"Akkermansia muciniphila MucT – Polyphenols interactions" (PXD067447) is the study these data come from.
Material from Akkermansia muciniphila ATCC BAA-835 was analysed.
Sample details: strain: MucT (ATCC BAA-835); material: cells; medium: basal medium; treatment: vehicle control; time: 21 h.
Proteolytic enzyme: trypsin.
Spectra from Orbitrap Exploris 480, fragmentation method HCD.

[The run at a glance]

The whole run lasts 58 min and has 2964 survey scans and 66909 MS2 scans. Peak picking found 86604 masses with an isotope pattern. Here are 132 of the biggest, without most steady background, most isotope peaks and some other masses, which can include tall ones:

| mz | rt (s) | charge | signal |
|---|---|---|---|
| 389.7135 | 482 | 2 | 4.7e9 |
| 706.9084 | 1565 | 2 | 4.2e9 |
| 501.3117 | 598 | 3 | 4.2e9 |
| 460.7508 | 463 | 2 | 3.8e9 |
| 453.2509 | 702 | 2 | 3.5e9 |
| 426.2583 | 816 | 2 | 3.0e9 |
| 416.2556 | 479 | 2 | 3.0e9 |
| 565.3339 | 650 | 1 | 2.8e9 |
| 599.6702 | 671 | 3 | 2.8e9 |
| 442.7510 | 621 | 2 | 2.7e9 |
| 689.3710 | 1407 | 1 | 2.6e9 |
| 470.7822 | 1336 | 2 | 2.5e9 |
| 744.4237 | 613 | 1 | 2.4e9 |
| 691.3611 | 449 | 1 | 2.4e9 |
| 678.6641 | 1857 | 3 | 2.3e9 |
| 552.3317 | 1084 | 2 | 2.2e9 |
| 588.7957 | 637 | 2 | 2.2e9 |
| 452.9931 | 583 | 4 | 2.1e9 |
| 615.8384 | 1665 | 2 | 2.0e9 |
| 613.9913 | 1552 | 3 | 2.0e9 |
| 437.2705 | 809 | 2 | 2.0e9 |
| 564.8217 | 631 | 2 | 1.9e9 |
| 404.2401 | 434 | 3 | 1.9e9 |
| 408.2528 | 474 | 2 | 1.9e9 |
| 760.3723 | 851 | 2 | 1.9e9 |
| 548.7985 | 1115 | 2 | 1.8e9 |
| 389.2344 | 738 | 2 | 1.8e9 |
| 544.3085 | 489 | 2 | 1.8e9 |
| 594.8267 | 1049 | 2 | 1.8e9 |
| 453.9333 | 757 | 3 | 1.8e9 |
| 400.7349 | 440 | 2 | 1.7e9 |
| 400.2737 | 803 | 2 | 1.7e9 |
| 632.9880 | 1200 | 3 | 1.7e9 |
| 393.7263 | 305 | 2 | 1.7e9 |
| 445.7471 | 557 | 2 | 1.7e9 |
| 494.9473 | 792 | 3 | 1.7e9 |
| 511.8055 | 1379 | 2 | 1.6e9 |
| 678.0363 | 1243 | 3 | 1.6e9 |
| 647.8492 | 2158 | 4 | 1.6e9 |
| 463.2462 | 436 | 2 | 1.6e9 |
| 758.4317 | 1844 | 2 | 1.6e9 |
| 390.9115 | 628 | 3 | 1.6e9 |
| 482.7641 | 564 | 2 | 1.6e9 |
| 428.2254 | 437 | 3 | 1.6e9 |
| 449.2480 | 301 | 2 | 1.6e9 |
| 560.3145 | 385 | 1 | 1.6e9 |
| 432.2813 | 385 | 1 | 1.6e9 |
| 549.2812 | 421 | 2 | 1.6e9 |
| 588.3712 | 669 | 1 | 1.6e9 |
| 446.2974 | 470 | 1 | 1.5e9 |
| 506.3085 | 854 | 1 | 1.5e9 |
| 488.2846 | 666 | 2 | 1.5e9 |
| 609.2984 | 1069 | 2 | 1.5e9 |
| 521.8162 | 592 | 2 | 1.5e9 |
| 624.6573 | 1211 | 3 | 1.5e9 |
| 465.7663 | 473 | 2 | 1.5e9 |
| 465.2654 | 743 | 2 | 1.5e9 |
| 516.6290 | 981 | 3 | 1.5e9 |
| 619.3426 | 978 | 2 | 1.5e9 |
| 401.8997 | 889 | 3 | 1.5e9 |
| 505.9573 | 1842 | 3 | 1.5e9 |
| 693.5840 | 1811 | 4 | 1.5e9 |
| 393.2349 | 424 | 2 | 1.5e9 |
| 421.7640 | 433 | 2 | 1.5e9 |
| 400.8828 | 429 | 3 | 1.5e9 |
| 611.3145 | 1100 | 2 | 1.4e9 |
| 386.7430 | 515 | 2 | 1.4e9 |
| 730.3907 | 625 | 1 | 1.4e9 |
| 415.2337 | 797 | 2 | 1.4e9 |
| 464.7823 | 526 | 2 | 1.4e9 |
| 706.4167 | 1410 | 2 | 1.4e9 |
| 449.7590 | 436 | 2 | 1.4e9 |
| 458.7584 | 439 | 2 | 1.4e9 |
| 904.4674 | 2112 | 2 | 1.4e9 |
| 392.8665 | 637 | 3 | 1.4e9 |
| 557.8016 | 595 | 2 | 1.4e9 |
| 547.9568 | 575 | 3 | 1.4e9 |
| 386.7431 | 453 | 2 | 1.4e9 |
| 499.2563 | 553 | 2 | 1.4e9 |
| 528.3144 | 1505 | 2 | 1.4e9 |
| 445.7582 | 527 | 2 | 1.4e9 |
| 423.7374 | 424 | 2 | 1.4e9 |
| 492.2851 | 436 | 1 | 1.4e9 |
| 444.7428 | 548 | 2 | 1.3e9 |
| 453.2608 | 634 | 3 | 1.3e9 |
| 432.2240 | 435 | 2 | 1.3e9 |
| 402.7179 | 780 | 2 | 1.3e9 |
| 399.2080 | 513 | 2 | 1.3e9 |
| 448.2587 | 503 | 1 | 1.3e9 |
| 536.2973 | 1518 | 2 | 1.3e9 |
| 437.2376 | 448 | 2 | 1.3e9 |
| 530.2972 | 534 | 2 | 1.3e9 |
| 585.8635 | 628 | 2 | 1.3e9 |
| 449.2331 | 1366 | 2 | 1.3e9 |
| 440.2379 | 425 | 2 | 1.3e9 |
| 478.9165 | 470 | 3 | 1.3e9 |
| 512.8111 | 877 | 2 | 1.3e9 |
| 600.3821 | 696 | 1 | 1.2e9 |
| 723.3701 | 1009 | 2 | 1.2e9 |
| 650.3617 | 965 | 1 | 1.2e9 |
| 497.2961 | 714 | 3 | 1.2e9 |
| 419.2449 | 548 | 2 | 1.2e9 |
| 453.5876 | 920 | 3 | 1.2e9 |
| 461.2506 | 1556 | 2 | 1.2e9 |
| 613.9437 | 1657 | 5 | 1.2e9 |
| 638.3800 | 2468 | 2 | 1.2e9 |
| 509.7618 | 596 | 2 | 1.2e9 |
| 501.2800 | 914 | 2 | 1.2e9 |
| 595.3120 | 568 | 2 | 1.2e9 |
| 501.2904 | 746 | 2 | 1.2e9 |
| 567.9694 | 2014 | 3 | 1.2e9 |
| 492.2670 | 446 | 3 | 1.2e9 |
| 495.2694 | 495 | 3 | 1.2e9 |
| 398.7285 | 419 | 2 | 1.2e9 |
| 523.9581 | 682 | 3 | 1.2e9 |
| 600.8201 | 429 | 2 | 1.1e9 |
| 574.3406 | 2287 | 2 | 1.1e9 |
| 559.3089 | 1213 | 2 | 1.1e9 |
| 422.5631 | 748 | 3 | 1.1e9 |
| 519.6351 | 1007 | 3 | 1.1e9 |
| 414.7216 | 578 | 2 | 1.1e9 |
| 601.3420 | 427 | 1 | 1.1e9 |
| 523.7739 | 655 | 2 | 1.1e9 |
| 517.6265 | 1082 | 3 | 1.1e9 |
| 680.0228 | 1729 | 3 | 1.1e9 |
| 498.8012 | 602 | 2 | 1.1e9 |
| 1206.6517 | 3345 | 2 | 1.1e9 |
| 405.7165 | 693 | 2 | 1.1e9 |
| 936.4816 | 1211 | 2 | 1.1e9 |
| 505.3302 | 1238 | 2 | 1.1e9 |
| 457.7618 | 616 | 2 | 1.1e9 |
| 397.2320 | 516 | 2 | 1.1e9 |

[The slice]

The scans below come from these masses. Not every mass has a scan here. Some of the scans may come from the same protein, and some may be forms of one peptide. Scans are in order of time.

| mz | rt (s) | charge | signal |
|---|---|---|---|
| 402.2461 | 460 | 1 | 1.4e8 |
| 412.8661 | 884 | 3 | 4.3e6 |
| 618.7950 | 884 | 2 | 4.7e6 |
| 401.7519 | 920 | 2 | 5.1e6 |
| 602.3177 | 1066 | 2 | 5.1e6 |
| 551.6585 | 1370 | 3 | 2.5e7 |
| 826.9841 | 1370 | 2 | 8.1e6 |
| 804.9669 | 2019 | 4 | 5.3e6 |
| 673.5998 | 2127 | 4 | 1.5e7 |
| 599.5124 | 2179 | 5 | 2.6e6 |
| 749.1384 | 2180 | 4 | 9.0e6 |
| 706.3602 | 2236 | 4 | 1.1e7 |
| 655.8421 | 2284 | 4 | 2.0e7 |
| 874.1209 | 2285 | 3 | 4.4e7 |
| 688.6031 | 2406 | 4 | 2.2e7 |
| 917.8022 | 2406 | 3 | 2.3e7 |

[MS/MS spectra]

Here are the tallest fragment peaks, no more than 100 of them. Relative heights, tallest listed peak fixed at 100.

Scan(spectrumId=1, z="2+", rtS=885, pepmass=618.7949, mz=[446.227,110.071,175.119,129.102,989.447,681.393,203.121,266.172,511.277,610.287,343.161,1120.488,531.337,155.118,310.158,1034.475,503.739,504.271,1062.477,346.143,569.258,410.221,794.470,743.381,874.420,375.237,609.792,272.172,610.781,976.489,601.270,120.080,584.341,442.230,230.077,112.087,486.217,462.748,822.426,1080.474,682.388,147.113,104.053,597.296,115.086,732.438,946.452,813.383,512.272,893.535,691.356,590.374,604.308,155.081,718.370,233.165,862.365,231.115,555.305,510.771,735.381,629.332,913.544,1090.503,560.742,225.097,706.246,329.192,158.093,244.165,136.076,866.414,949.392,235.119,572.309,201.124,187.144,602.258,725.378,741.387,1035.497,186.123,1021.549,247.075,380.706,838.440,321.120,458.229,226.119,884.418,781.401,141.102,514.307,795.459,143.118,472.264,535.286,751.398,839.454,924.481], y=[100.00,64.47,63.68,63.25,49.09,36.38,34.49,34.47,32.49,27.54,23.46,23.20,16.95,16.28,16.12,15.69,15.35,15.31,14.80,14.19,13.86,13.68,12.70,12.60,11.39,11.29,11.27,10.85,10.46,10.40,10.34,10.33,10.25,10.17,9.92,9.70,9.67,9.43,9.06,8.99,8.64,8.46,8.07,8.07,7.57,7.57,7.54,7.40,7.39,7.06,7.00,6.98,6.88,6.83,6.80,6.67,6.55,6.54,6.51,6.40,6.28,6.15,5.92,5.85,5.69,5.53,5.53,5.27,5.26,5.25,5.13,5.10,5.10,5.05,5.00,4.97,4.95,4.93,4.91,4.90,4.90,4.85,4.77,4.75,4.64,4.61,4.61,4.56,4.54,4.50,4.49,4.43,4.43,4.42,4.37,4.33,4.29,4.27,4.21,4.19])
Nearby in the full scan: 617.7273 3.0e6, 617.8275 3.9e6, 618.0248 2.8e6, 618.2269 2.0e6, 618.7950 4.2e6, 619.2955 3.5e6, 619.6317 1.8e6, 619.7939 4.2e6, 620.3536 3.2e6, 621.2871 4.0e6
Putative peptide: VMDMNDRSLR (prob. 99%)
Protein: Formate--tetrahydrofolate ligase (fhs, B2UN63)
Identified fragments: 446.227 [y7^2+], 175.119 [y1], 989.447 [y8-NH3], 203.121 [a2], 610.287 [prec-NH3^2+], 1120.488 [y9-NH3], 531.337 [y4], 1034.475 [a9], 503.739 [y8^2+], 1062.477 [b9], 346.143 [b3], 569.258 [y9^2+], 743.381 [y6-NH3], 874.420 [y7-NH3], 375.237 [y3], 609.792 [prec-H2O^2+], 112.087 [Imm-R-NH3], 104.053 [Imm-M], 862.365 [b7], 231.115 [b2], 629.332 [y5-NH3], 560.742 [y9-NH3^2+], 706.246 [b6], 158.093 [y1-NH3], 949.392 [b8], 380.706 [y6^2+], 514.307 [y4-NH3]

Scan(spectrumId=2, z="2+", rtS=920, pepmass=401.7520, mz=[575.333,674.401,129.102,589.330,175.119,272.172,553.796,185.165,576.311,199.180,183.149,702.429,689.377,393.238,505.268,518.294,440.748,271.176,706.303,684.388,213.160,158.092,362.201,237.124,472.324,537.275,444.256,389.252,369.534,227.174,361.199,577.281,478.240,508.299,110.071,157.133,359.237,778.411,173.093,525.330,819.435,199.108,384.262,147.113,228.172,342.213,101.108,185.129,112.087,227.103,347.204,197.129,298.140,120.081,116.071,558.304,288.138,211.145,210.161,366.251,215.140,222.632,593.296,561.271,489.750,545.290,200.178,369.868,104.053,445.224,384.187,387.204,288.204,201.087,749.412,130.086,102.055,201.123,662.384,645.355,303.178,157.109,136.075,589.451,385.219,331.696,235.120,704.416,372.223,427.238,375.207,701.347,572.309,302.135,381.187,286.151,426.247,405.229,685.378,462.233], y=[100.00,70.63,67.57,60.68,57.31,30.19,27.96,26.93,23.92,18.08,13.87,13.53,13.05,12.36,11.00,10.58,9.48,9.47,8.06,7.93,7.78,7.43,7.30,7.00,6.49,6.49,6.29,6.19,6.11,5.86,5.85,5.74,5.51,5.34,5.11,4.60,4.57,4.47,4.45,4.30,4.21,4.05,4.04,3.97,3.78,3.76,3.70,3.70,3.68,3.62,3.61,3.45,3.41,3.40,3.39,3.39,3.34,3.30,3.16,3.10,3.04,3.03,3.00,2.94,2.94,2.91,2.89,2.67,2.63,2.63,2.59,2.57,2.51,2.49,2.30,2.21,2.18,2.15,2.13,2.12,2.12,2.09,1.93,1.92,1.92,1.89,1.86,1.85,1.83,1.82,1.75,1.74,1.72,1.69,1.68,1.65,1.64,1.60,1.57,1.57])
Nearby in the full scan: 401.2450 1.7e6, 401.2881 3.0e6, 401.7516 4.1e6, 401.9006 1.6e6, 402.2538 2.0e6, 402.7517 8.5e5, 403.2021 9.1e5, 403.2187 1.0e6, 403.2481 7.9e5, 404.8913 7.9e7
Putative peptide: KVCLALR (prob. 99%)
Protein: Formate--tetrahydrofolate ligase (fhs, B2UN63)
Identified fragments: 575.333 [y5], 674.401 [y6], 175.119 [y1], 393.238 [prec-NH3^2+], 271.176 [y2-NH3], 158.092 [y1-NH3], 472.324 [y4], 444.256 [b4], 359.237 [y3], 228.172 [b2], 342.213 [y3-NH3], 101.108 [a1], 112.087 [Imm-R-NH3], 558.304 [y5-NH3], 288.138 [CLA internal], 211.145 [b2-NH3], 210.161 [b2-H2O], 222.632 [b4^2+], 200.178 [a2], 387.204 [VCLA internal], 288.204 [y2], 157.109 [y1-H2O], 427.238 [b4-NH3], 426.247 [b4-H2O]

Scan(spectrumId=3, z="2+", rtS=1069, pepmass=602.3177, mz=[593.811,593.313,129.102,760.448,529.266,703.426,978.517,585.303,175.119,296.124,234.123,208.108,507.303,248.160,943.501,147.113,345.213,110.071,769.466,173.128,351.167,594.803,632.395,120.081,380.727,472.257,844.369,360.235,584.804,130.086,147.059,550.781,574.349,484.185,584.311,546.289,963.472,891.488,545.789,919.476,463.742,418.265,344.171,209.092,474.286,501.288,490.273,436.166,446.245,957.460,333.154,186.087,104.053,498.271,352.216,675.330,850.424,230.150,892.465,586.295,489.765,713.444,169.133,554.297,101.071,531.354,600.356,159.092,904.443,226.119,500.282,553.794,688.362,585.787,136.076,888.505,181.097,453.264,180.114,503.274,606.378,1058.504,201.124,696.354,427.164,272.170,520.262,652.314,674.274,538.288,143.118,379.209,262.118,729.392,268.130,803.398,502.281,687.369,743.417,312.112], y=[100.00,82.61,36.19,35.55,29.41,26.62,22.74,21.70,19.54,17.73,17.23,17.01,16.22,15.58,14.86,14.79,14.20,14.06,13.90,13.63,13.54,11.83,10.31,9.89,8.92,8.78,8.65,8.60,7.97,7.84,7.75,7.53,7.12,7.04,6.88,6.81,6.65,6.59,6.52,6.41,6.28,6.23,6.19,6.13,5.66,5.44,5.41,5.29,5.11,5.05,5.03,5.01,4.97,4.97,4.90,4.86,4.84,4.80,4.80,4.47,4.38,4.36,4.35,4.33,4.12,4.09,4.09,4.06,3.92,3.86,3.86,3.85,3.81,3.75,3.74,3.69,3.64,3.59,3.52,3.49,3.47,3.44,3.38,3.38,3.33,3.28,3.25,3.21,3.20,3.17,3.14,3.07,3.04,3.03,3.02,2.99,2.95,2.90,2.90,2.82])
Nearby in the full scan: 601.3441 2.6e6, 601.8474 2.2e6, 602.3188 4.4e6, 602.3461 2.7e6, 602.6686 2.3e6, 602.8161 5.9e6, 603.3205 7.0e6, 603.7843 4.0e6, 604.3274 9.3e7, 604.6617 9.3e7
Putative peptide: QPSMGPVFGRK (prob. 99%)
Protein: Formate--tetrahydrofolate ligase (fhs, B2UN63)
Identified fragments: 593.811 [prec-NH3^2+], 593.313 [prec-H2O^2+], 129.102 [y1-H2O], 760.448 [y7], 529.266 [b10^2+], 703.426 [y6], 978.517 [y9], 296.124 [b3-NH3], 208.108 [b2-H2O], 507.303 [y4], 147.113 [y1], 120.081 [Imm-F], 380.727 [y7^2+], 360.235 [y3], 130.086 [y1-NH3], 484.185 [b5-NH3], 891.488 [y8], 209.092 [b2-NH3], 490.273 [y4-NH3], 446.245 [y8^2+], 104.053 [Imm-M], 352.216 [y6^2+], 489.765 [y9^2+], 101.071 [a1], 226.119 [b2], 606.378 [y5], 427.164 [b4-NH3], 520.262 [b10-H2O^2+], 538.288 [y10^2+], 743.417 [y7-NH3]

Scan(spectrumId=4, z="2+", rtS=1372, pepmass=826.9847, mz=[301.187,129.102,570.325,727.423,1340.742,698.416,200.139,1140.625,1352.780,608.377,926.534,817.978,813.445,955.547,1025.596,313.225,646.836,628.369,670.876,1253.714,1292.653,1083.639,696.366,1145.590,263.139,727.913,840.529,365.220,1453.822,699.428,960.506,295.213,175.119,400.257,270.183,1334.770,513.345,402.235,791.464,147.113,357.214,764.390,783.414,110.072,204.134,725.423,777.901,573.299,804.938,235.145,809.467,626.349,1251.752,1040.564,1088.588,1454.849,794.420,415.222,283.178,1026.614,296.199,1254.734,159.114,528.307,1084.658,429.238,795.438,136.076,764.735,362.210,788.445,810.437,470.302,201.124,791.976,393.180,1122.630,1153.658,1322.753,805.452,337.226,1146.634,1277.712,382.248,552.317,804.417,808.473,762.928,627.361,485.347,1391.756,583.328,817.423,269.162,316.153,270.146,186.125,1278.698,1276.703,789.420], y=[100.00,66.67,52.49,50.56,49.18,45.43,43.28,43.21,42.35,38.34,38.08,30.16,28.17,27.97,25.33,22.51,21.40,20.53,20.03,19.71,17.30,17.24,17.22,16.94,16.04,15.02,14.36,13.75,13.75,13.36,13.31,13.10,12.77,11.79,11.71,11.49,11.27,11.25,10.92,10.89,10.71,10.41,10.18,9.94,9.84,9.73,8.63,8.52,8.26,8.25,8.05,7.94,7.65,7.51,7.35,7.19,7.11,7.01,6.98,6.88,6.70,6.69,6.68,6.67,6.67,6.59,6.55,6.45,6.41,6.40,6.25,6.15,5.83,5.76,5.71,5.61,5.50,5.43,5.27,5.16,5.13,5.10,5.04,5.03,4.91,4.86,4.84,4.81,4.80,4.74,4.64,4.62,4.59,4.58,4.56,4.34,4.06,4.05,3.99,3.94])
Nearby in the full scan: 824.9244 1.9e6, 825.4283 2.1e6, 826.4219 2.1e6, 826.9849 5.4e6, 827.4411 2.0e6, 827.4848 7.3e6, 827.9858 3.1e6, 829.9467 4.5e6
Putative peptide: AKISLDVLDKPATPGK (prob. 99%)
Protein: Formate--tetrahydrofolate ligase (fhs, B2UN63)
Identified fragments: 301.187 [y3], 129.102 [y1-H2O], 570.325 [y6], 727.423 [b7], 1340.742 [y13], 698.416 [y7], 200.139 [b2], 1140.625 [y11], 1352.780 [b13], 926.534 [y9], 817.978 [prec-H2O^2+], 813.445 [y8], 955.547 [b9], 1025.596 [y10], 313.225 [b3], 628.369 [b6], 670.876 [y13^2+], 1253.714 [y12], 1083.639 [b10], 840.529 [b8], 1453.822 [y14], 295.213 [b3-H2O], 400.257 [b4], 1334.770 [b13-H2O], 513.345 [b5], 402.235 [y4], 791.464 [y15^2+], 147.113 [y1], 357.214 [LDK internal], 204.134 [y2], 725.423 [b14^2+], 415.222 [SLDV internal], 283.178 [y3-H2O], 296.199 [b3-NH3], 795.438 [y8-H2O], 201.124 [IS internal], 1122.630 [y11-H2O], 1322.753 [y13-H2O], 382.248 [b4-H2O], 552.317 [y6-H2O], 627.361 [y12^2+], 485.347 [a5], 316.153 [SLD internal], 270.146 [PAT internal], 186.125 [y2-H2O]
Probably mixed in: VYVFGQGDKETLAAR (2+, m/z 827.44): 175.119 [y1], 263.139 [b2], 362.210 [b3], 960.506 [y9], 1145.590 [y11], 1292.653 [y12]

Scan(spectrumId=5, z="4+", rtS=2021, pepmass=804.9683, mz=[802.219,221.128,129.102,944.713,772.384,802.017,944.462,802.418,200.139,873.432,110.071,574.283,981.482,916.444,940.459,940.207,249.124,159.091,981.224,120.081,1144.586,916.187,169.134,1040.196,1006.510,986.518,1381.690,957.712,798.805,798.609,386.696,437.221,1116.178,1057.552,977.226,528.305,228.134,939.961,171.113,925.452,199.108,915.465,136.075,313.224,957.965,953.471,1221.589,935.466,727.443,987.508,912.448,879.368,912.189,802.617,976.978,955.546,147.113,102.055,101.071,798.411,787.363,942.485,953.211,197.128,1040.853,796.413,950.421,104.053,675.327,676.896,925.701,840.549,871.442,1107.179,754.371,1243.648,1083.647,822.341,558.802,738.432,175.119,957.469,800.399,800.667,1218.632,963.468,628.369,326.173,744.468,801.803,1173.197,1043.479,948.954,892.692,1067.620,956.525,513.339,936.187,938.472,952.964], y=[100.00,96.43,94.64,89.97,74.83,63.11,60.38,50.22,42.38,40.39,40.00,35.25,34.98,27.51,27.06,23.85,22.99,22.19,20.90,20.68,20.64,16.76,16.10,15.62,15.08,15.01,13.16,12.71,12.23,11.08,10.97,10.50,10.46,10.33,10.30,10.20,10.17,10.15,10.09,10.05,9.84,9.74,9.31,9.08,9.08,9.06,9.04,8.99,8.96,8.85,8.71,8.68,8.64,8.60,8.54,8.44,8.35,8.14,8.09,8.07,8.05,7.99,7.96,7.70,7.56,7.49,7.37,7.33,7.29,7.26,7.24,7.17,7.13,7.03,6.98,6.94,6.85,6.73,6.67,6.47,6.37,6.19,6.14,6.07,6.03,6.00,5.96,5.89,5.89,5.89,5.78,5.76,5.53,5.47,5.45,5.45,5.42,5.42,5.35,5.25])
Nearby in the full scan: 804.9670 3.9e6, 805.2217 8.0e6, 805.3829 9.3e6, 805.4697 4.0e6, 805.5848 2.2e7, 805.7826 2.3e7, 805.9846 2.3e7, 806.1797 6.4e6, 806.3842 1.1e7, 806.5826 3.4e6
Against scan 4, this peptide measures about 1563.89 Da heavier. Recurring here: that scan's b2, b3, b5, b6, b9, b10 and y1.
Putative peptide: AKISLDVLDKPATPGKLILVSAITPTPSGEGK (prob. 99%)
Protein: Formate--tetrahydrofolate ligase (fhs, B2UN63)
Identified fragments: 129.102 [y1-H2O], 772.384 [y8], 200.139 [b2], 873.432 [y9], 574.283 [y6], 1144.586 [y12], 986.518 [y10], 386.696 [y8^2+], 437.221 [y9^2+], 1116.178 [b22^2+], 1057.552 [y11], 313.224 [b3], 727.443 [b7], 955.546 [b9], 147.113 [y1], 102.055 [Imm-E], 675.327 [y7], 676.896 [b13^2+], 1107.179 [b22-H2O^2+], 754.371 [y8-H2O], 1243.648 [y13], 1083.647 [b10], 628.369 [b6], 1067.620 [y22^2+], 513.339 [b5]

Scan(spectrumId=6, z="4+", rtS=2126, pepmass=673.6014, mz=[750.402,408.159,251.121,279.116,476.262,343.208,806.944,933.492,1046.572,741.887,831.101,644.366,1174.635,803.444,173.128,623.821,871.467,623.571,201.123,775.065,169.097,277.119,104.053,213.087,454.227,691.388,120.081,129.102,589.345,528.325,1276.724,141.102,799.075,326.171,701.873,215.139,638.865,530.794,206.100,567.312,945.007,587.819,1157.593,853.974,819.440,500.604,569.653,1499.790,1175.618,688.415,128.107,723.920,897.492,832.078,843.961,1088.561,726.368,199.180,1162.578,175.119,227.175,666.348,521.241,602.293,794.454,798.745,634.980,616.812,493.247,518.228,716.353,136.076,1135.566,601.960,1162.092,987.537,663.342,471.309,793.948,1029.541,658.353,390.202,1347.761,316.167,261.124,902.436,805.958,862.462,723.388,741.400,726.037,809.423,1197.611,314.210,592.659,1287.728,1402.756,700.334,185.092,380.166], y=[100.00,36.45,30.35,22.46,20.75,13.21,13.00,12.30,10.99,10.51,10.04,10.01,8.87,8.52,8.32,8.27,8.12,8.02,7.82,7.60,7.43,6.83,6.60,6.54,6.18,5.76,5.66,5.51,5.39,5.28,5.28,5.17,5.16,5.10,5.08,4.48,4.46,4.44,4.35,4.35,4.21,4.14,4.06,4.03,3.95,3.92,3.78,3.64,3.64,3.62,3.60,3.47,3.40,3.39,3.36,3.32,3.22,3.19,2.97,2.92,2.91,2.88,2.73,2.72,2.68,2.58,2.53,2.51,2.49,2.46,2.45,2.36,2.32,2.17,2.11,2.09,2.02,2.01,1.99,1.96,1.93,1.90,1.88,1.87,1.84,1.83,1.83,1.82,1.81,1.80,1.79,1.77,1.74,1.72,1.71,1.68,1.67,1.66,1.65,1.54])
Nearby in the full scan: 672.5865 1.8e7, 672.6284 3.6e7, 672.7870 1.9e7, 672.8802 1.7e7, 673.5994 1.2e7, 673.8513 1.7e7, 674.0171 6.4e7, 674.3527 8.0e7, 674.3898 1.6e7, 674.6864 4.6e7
Putative peptide: VTPAFSDC(pam)INKLGVDEKDVIPFGR (prob. 70%)
Protein: Formate--tetrahydrofolate ligase (fhs, B2UN63), if the peptide is right
Identified fragments: 476.262 [y4], 831.101 [y22^3+], 803.444 [y7], 173.128 [a2], 623.821 [y22^4+ isotope], 623.571 [y22^4+], 201.123 [b2], 775.065 [y20^3+], 120.081 [Imm-F], 589.345 [y5], 799.075 [y21^3+ isotope], 530.794 [y9^2+], 1157.593 [y10-H2O], 1175.618 [y10], 688.415 [y6], 843.961 [y15^2+], 1088.561 [y19^2+], 726.368 [y19^3+ isotope], 175.119 [y1], 666.348 [y12^2+], 798.745 [y21^3+], 1162.092 [y20^2+], 987.537 [y17^2+], 726.037 [y19^3+], 1197.611 [y21^2+], 700.334 [b7-H2O]

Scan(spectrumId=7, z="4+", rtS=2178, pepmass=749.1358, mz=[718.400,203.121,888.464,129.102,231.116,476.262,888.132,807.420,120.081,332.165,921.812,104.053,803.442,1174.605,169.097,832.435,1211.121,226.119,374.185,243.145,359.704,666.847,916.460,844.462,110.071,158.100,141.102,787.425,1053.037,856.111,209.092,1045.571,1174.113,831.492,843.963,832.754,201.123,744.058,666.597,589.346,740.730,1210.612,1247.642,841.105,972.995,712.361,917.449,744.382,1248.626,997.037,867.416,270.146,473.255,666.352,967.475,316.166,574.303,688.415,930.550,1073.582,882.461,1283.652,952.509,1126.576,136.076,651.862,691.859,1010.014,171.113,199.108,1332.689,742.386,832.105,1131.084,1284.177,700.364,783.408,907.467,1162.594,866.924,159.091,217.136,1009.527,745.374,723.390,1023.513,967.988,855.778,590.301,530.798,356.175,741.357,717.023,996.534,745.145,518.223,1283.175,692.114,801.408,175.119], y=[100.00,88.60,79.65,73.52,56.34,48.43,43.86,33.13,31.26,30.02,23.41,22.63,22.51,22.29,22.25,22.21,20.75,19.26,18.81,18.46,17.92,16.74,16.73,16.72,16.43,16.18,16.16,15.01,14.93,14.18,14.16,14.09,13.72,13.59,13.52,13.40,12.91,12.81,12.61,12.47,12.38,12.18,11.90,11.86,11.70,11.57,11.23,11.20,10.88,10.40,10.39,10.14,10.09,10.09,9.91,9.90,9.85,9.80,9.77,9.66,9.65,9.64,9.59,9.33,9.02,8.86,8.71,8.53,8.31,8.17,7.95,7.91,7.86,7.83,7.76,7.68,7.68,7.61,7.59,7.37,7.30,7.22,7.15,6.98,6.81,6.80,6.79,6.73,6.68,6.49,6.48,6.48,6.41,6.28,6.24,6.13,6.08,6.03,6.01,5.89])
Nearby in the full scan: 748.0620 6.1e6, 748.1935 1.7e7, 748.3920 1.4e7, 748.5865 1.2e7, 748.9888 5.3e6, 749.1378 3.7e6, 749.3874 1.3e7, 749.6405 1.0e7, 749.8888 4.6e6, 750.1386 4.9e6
Putative peptide: MVTPAFSDCINKLGVDEKDVIPFGRNK (prob. 99%)
Protein: Formate--tetrahydrofolate ligase (fhs, B2UN63)
Identified fragments: 718.400 [y6], 203.121 [a2], 888.464 [y24^3+ isotope], 129.102 [y1-H2O], 231.116 [b2], 888.132 [y24^3+], 120.081 [Imm-F], 332.165 [b3], 921.812 [y25^3+], 104.053 [Imm-M], 1174.605 [y21^2+ isotope], 832.435 [y22^3+ isotope], 243.145 [y2-H2O], 359.704 [y6^2+], 666.847 [y24^4+ 2nd isotope], 844.462 [y15^2+ isotope], 787.425 [y14^2+], 856.111 [y23^3+ isotope], 1045.571 [y9], 1174.113 [y21^2+], 831.492 [y7], 843.963 [y15^2+], 666.597 [y24^4+ isotope], 1247.642 [y22^2+], 270.146 [TPA internal], 473.255 [y12^3+], 666.352 [y24^4+], 316.166 [PAF internal], 930.550 [y8], 651.862 [y11^2+], 832.105 [y22^3+], 700.364 [y12-H2O^2+], 855.778 [y23^3+], 518.223 [PAFSD internal], 1283.175 [y23^2+]

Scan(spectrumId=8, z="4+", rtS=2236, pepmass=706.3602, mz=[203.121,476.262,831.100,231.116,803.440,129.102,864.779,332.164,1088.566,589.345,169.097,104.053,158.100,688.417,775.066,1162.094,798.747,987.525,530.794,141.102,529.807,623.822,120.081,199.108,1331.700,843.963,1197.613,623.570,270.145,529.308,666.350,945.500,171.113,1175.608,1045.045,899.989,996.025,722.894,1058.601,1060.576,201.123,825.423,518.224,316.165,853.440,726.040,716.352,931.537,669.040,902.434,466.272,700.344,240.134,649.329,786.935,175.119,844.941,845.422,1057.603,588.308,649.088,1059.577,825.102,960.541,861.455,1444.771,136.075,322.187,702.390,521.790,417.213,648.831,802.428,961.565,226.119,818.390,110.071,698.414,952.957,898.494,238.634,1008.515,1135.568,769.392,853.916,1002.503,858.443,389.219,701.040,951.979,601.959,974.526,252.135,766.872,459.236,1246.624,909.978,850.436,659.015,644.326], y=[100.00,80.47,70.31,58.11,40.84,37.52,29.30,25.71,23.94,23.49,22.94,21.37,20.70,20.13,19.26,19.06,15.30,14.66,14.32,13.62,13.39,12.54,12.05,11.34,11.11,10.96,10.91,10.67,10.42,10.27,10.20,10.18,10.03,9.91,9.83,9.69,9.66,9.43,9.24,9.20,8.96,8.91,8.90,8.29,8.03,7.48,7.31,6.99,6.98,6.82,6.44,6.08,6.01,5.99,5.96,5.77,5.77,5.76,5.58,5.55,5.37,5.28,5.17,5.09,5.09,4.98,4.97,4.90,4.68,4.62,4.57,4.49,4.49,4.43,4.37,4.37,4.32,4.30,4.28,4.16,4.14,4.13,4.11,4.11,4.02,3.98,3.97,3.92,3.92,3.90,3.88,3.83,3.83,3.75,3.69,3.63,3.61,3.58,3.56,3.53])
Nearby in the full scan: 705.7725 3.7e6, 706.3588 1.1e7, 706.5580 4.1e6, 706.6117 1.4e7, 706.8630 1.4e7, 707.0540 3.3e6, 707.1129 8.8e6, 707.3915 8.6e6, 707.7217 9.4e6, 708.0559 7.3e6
Compared with scan 7, the neutral mass is about 171.10 Da lighter. Recurring here: scan 7's b2 and b3. Shifted by that mass, divided by the ion's charge: scan 7's y21^2+ to 1088.566 (y19^2+ here), y22^2+ to 1162.094 (y20^2+ here), y22^3+ to 775.066 (y20^3+ here), y23^2+ to 1197.613 (y21^2+ here), y23^3+ to 798.747 (y21^3+ here).
Putative peptide: MVTPAFSDC(pam)INKLGVDEKDVIPFGR (prob. 75%)
Protein: Formate--tetrahydrofolate ligase (fhs, B2UN63), if the peptide is right
Identified fragments: 203.121 [a2], 476.262 [y4], 831.100 [y22^3+], 231.116 [b2], 803.440 [y7], 864.779 [y23^3+], 332.164 [b3], 1088.566 [y19^2+], 589.345 [y5], 169.097 [PA internal], 104.053 [Imm-M], 688.417 [y6], 775.066 [y20^3+], 1162.094 [y20^2+], 798.747 [y21^3+], 987.525 [y17^2+], 530.794 [y9^2+], 141.102 [PA-CO internal], 623.822 [y22^4+ isotope], 120.081 [Imm-F], 199.108 [TP internal], 1331.700 [y12], 843.963 [y15^2+], 1197.613 [y21^2+], 623.570 [y22^4+], 270.145 [TPA internal], 666.350 [y12^2+], 171.113 [LG internal], 1175.608 [y10], 1045.045 [y18^2+], 722.894 [y13^2+], 1060.576 [y9], 201.123 [VT internal], 518.224 [PAFSD internal], 316.165 [PAF internal], 726.040 [y19^3+], 716.352 [b7-H2O], 931.537 [y8], 466.272 [y8^2+], 786.935 [y14^2+], 175.119 [y1], 588.308 [y10^2+], 1444.771 [y13], 521.790 [y9-H2O^2+], 417.213 [TPAF internal], 648.831 [y23^4+], 238.634 [y4^2+], 252.135 [TPA-H2O internal], 459.236 [y4-NH3]

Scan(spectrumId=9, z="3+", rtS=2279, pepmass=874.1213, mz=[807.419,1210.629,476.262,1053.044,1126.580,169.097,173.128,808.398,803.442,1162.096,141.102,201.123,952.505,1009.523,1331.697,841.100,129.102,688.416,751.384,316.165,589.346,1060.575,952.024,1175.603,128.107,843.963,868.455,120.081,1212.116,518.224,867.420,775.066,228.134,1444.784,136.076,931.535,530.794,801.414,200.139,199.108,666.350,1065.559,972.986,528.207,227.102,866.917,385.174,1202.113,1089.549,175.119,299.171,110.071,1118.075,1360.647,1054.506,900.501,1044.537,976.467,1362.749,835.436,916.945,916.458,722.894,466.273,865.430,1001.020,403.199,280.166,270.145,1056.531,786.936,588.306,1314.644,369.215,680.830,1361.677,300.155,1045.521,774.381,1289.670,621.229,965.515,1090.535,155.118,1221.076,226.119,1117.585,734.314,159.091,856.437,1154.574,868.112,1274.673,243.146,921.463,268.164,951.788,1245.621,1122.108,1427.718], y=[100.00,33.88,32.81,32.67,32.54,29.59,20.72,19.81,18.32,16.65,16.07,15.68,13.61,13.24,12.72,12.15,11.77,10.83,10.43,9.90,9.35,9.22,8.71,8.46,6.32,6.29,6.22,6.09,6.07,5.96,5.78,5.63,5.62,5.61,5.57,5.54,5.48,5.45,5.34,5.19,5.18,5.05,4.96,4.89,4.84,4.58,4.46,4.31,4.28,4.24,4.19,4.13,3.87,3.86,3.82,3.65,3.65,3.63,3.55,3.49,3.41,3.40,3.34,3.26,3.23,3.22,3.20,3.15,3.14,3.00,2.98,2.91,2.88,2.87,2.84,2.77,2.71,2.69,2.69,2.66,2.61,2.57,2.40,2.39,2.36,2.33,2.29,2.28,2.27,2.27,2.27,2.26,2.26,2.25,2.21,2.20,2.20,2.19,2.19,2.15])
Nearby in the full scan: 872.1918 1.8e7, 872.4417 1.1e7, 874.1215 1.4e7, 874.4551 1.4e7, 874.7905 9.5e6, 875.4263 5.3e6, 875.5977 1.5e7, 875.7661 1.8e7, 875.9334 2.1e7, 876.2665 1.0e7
Putative peptide: VTPAFSDCINKLGVDEKDVIPFGR (prob. 99%)
Protein: Formate--tetrahydrofolate ligase (fhs, B2UN63)
Identified fragments: 807.419 [y22^3+], 1210.629 [y22^2+], 476.262 [y4], 1053.044 [y19^2+], 1126.580 [y20^2+], 169.097 [PA internal], 173.128 [a2], 803.442 [y7], 1162.096 [y21^2+], 141.102 [PA-CO internal], 201.123 [b2], 1009.523 [y18^2+], 1331.697 [y12], 841.100 [y23^3+], 688.416 [y6], 316.165 [PAF internal], 589.346 [y5], 1060.575 [y9], 952.024 [y17^2+], 1175.603 [y10], 843.963 [y15^2+], 868.455 [prec-NH3^3+], 120.081 [Imm-F], 518.224 [PAFSD internal], 775.066 [y21^3+], 228.134 [IN internal], 1444.784 [y13], 931.535 [y8], 530.794 [y9^2+], 200.139 [IN-CO internal], 199.108 [TP internal], 666.350 [y12^2+], 1202.113 [y22-NH3^2+], 175.119 [y1], 1118.075 [y20-NH3^2+], 900.501 [y16^2+], 1044.537 [y19-NH3^2+], 722.894 [y13^2+], 466.273 [y8^2+], 1001.020 [y18-NH3^2+], 403.199 [PAFS internal], 280.166 [b3-H2O], 270.145 [TPA internal], 786.936 [y14^2+], 588.306 [y10^2+], 369.215 [b4], 1289.670 [b12], 1117.585 [y20-H2O^2+], 868.112 [prec-H2O^3+], 1274.673 [y11], 243.146 [NK internal], 1427.718 [b14-H2O]

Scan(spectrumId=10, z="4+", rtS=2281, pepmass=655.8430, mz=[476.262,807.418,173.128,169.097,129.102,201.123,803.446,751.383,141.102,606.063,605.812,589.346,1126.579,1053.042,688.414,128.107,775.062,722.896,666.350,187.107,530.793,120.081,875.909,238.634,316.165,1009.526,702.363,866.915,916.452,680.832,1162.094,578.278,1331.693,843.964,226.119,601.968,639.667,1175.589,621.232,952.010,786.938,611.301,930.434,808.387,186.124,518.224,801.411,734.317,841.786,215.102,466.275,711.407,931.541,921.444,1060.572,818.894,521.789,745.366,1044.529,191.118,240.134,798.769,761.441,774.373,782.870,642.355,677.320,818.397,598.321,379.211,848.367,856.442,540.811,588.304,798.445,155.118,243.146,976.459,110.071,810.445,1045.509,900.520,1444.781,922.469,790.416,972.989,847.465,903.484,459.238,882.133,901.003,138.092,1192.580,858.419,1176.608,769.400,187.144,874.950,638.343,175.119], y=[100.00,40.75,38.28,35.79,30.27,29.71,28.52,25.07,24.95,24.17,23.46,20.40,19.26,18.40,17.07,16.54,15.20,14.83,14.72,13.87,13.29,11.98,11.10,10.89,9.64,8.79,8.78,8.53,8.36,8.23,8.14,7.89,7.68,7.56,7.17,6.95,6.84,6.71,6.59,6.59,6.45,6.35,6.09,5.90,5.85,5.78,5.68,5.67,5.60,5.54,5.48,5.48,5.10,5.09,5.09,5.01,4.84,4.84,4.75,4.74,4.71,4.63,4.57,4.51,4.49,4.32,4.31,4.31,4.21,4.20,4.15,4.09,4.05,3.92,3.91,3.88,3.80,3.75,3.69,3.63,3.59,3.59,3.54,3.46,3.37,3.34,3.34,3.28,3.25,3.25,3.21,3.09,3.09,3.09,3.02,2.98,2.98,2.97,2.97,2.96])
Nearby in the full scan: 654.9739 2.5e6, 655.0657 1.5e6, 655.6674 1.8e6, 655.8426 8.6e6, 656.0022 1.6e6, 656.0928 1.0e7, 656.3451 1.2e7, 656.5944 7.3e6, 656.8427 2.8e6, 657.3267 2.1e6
Same neutral mass as scan 9, at another charge and at about the same time. Shared peaks include scan 9's y16^2+, y17^2+, y18^2+, y19^2+, y20^2+, y21^2+, y21^3+ and y22^3+.
Putative peptide: VTPAFSDCINKLGVDEKDVIPFGR (prob. 99%)
Protein: Formate--tetrahydrofolate ligase (fhs, B2UN63)
Identified fragments: 476.262 [y4], 807.418 [y22^3+], 173.128 [a2], 169.097 [PA internal], 201.123 [b2], 803.446 [y7], 751.383 [y20^3+], 141.102 [PA-CO internal], 606.063 [y22^4+ isotope], 605.812 [y22^4+], 589.346 [y5], 1126.579 [y20^2+], 1053.042 [y19^2+], 688.414 [y6], 775.062 [y21^3+], 722.896 [y13^2+], 666.350 [y12^2+], 187.107 [VD-CO internal], 530.793 [y9^2+], 120.081 [Imm-F], 238.634 [y4^2+], 316.165 [PAF internal], 1009.526 [y18^2+], 702.363 [y19^3+], 1162.094 [y21^2+], 1331.693 [y12], 843.964 [y15^2+], 1175.589 [y10], 621.232 [PAFSDC internal], 952.010 [y17^2+], 786.938 [y14^2+], 518.224 [PAFSD internal], 215.102 [VD internal], 466.275 [y8^2+], 931.541 [y8], 1060.572 [y9], 521.789 [y9-H2O^2+], 1044.529 [y19-NH3^2+], 379.211 [y3], 588.304 [y10^2+], 243.146 [NK internal], 900.520 [y16^2+], 1444.781 [y13], 459.238 [y4-NH3], 175.119 [y1]

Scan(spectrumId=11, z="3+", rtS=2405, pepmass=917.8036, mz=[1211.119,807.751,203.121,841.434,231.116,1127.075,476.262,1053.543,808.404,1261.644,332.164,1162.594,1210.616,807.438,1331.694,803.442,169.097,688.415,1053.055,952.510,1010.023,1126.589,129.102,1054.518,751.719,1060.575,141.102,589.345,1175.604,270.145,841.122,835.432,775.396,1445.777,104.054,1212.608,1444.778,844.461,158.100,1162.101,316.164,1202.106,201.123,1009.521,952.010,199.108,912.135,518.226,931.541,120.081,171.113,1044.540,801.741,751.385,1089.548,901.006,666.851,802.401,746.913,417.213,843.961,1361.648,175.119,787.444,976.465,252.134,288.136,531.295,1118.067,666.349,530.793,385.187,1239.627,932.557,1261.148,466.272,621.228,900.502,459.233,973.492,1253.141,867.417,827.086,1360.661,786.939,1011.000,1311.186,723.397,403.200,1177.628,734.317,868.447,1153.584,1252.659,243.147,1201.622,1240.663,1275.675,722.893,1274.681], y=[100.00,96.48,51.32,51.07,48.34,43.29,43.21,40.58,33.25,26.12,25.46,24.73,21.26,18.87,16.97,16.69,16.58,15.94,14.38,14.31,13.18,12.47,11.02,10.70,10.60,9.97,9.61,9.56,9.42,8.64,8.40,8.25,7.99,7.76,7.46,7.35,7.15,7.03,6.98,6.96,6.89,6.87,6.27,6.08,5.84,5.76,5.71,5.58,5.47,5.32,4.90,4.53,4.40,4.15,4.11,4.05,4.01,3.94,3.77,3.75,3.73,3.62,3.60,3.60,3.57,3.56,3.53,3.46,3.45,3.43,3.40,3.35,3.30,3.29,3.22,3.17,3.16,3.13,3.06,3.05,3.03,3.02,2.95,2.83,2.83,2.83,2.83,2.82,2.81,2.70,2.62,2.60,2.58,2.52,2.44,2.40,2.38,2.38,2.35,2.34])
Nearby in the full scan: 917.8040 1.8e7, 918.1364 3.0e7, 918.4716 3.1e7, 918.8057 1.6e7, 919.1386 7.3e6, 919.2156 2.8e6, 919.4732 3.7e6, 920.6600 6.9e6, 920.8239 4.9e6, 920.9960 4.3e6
Relative to scan 10, the neutral mass is about 131.05 Da heavier. Shared peaks include that scan's y13, y13^2+, y14^2+, y15^2+, y16^2+, y17^2+, y18^2+ and y21^2+. Moved by the same mass: that scan's b2 to 332.164 (b3 here).
Putative peptide: MVTPAFSDCINKLGVDEKDVIPFGR (prob. 99%)
Protein: Formate--tetrahydrofolate ligase (fhs, B2UN63)
Identified fragments: 203.121 [a2], 231.116 [b2], 476.262 [y4], 332.164 [b3], 1210.616 [y22^2+], 1331.694 [y12], 803.442 [y7], 688.415 [y6], 1010.023 [y18^2+ isotope], 1060.575 [y9], 589.345 [y5], 1175.604 [y10], 270.145 [TPA internal], 1445.777 [y13 isotope], 104.054 [Imm-M], 1444.778 [y13], 844.461 [y15^2+ isotope], 1162.101 [y21^2+], 316.164 [PAF internal], 1202.106 [y22-NH3^2+], 1009.521 [y18^2+], 952.010 [y17^2+], 518.226 [PAFSD internal], 931.541 [y8], 120.081 [Imm-F], 901.006 [y16^2+ isotope], 666.851 [y12^2+ isotope], 417.213 [TPAF internal], 843.961 [y15^2+], 175.119 [y1], 787.444 [y14^2+ isotope], 252.134 [TPA-H2O internal], 531.295 [y9^2+ isotope], 1118.067 [y20-NH3^2+], 666.349 [y12^2+], 530.793 [y9^2+], 1261.148 [y23^2+], 466.272 [y8^2+], 900.502 [y16^2+], 459.233 [y4-NH3], 786.939 [y14^2+], 723.397 [y13^2+ isotope], 403.200 [PAFS internal], 1153.584 [y21-NH3^2+], 1201.622 [y22-H2O^2+], 1275.675 [y11 isotope], 722.893 [y13^2+], 1274.681 [y11]

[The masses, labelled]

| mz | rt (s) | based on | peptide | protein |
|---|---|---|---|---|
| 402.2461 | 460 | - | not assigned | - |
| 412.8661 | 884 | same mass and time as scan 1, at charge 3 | VMDMNDRSLR | fhs |
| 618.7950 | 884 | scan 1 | VMDMNDRSLR | fhs |
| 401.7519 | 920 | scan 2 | KVCLALR | fhs |
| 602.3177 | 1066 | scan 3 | QPSMGPVFGRK | fhs |
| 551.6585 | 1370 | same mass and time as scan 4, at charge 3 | AKISLDVLDKPATPGK | fhs |
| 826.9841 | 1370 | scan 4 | AKISLDVLDKPATPGK | fhs |
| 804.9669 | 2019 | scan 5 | AKISLDVLDKPATPGKLILVSAITPTPSGEGK | fhs |
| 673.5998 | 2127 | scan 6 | VTPAFSDC(pam)INKLGVDEKDVIPFGR (uncertain) | fhs, if the peptide is right |
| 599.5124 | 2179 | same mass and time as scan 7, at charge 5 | MVTPAFSDCINKLGVDEKDVIPFGRNK | fhs |
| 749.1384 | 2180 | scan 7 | MVTPAFSDCINKLGVDEKDVIPFGRNK | fhs |
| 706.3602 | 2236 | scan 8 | MVTPAFSDC(pam)INKLGVDEKDVIPFGR (uncertain) | fhs, if the peptide is right |
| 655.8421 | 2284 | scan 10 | VTPAFSDCINKLGVDEKDVIPFGR | fhs |
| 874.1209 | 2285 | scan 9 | VTPAFSDCINKLGVDEKDVIPFGR | fhs |
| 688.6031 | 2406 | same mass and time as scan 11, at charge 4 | MVTPAFSDCINKLGVDEKDVIPFGR | fhs |
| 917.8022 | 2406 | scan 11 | MVTPAFSDCINKLGVDEKDVIPFGR | fhs |

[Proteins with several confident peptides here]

- Scans 1, 2, 3, 4, 5, 7, 9, 10 and 11: 8 peptides of Formate--tetrahydrofolate ligase (fhs, B2UN63). These scans cover residues 18-76, 93-110 and 170-179 of its 557 residues. Scans 6 and 8 may belong here too.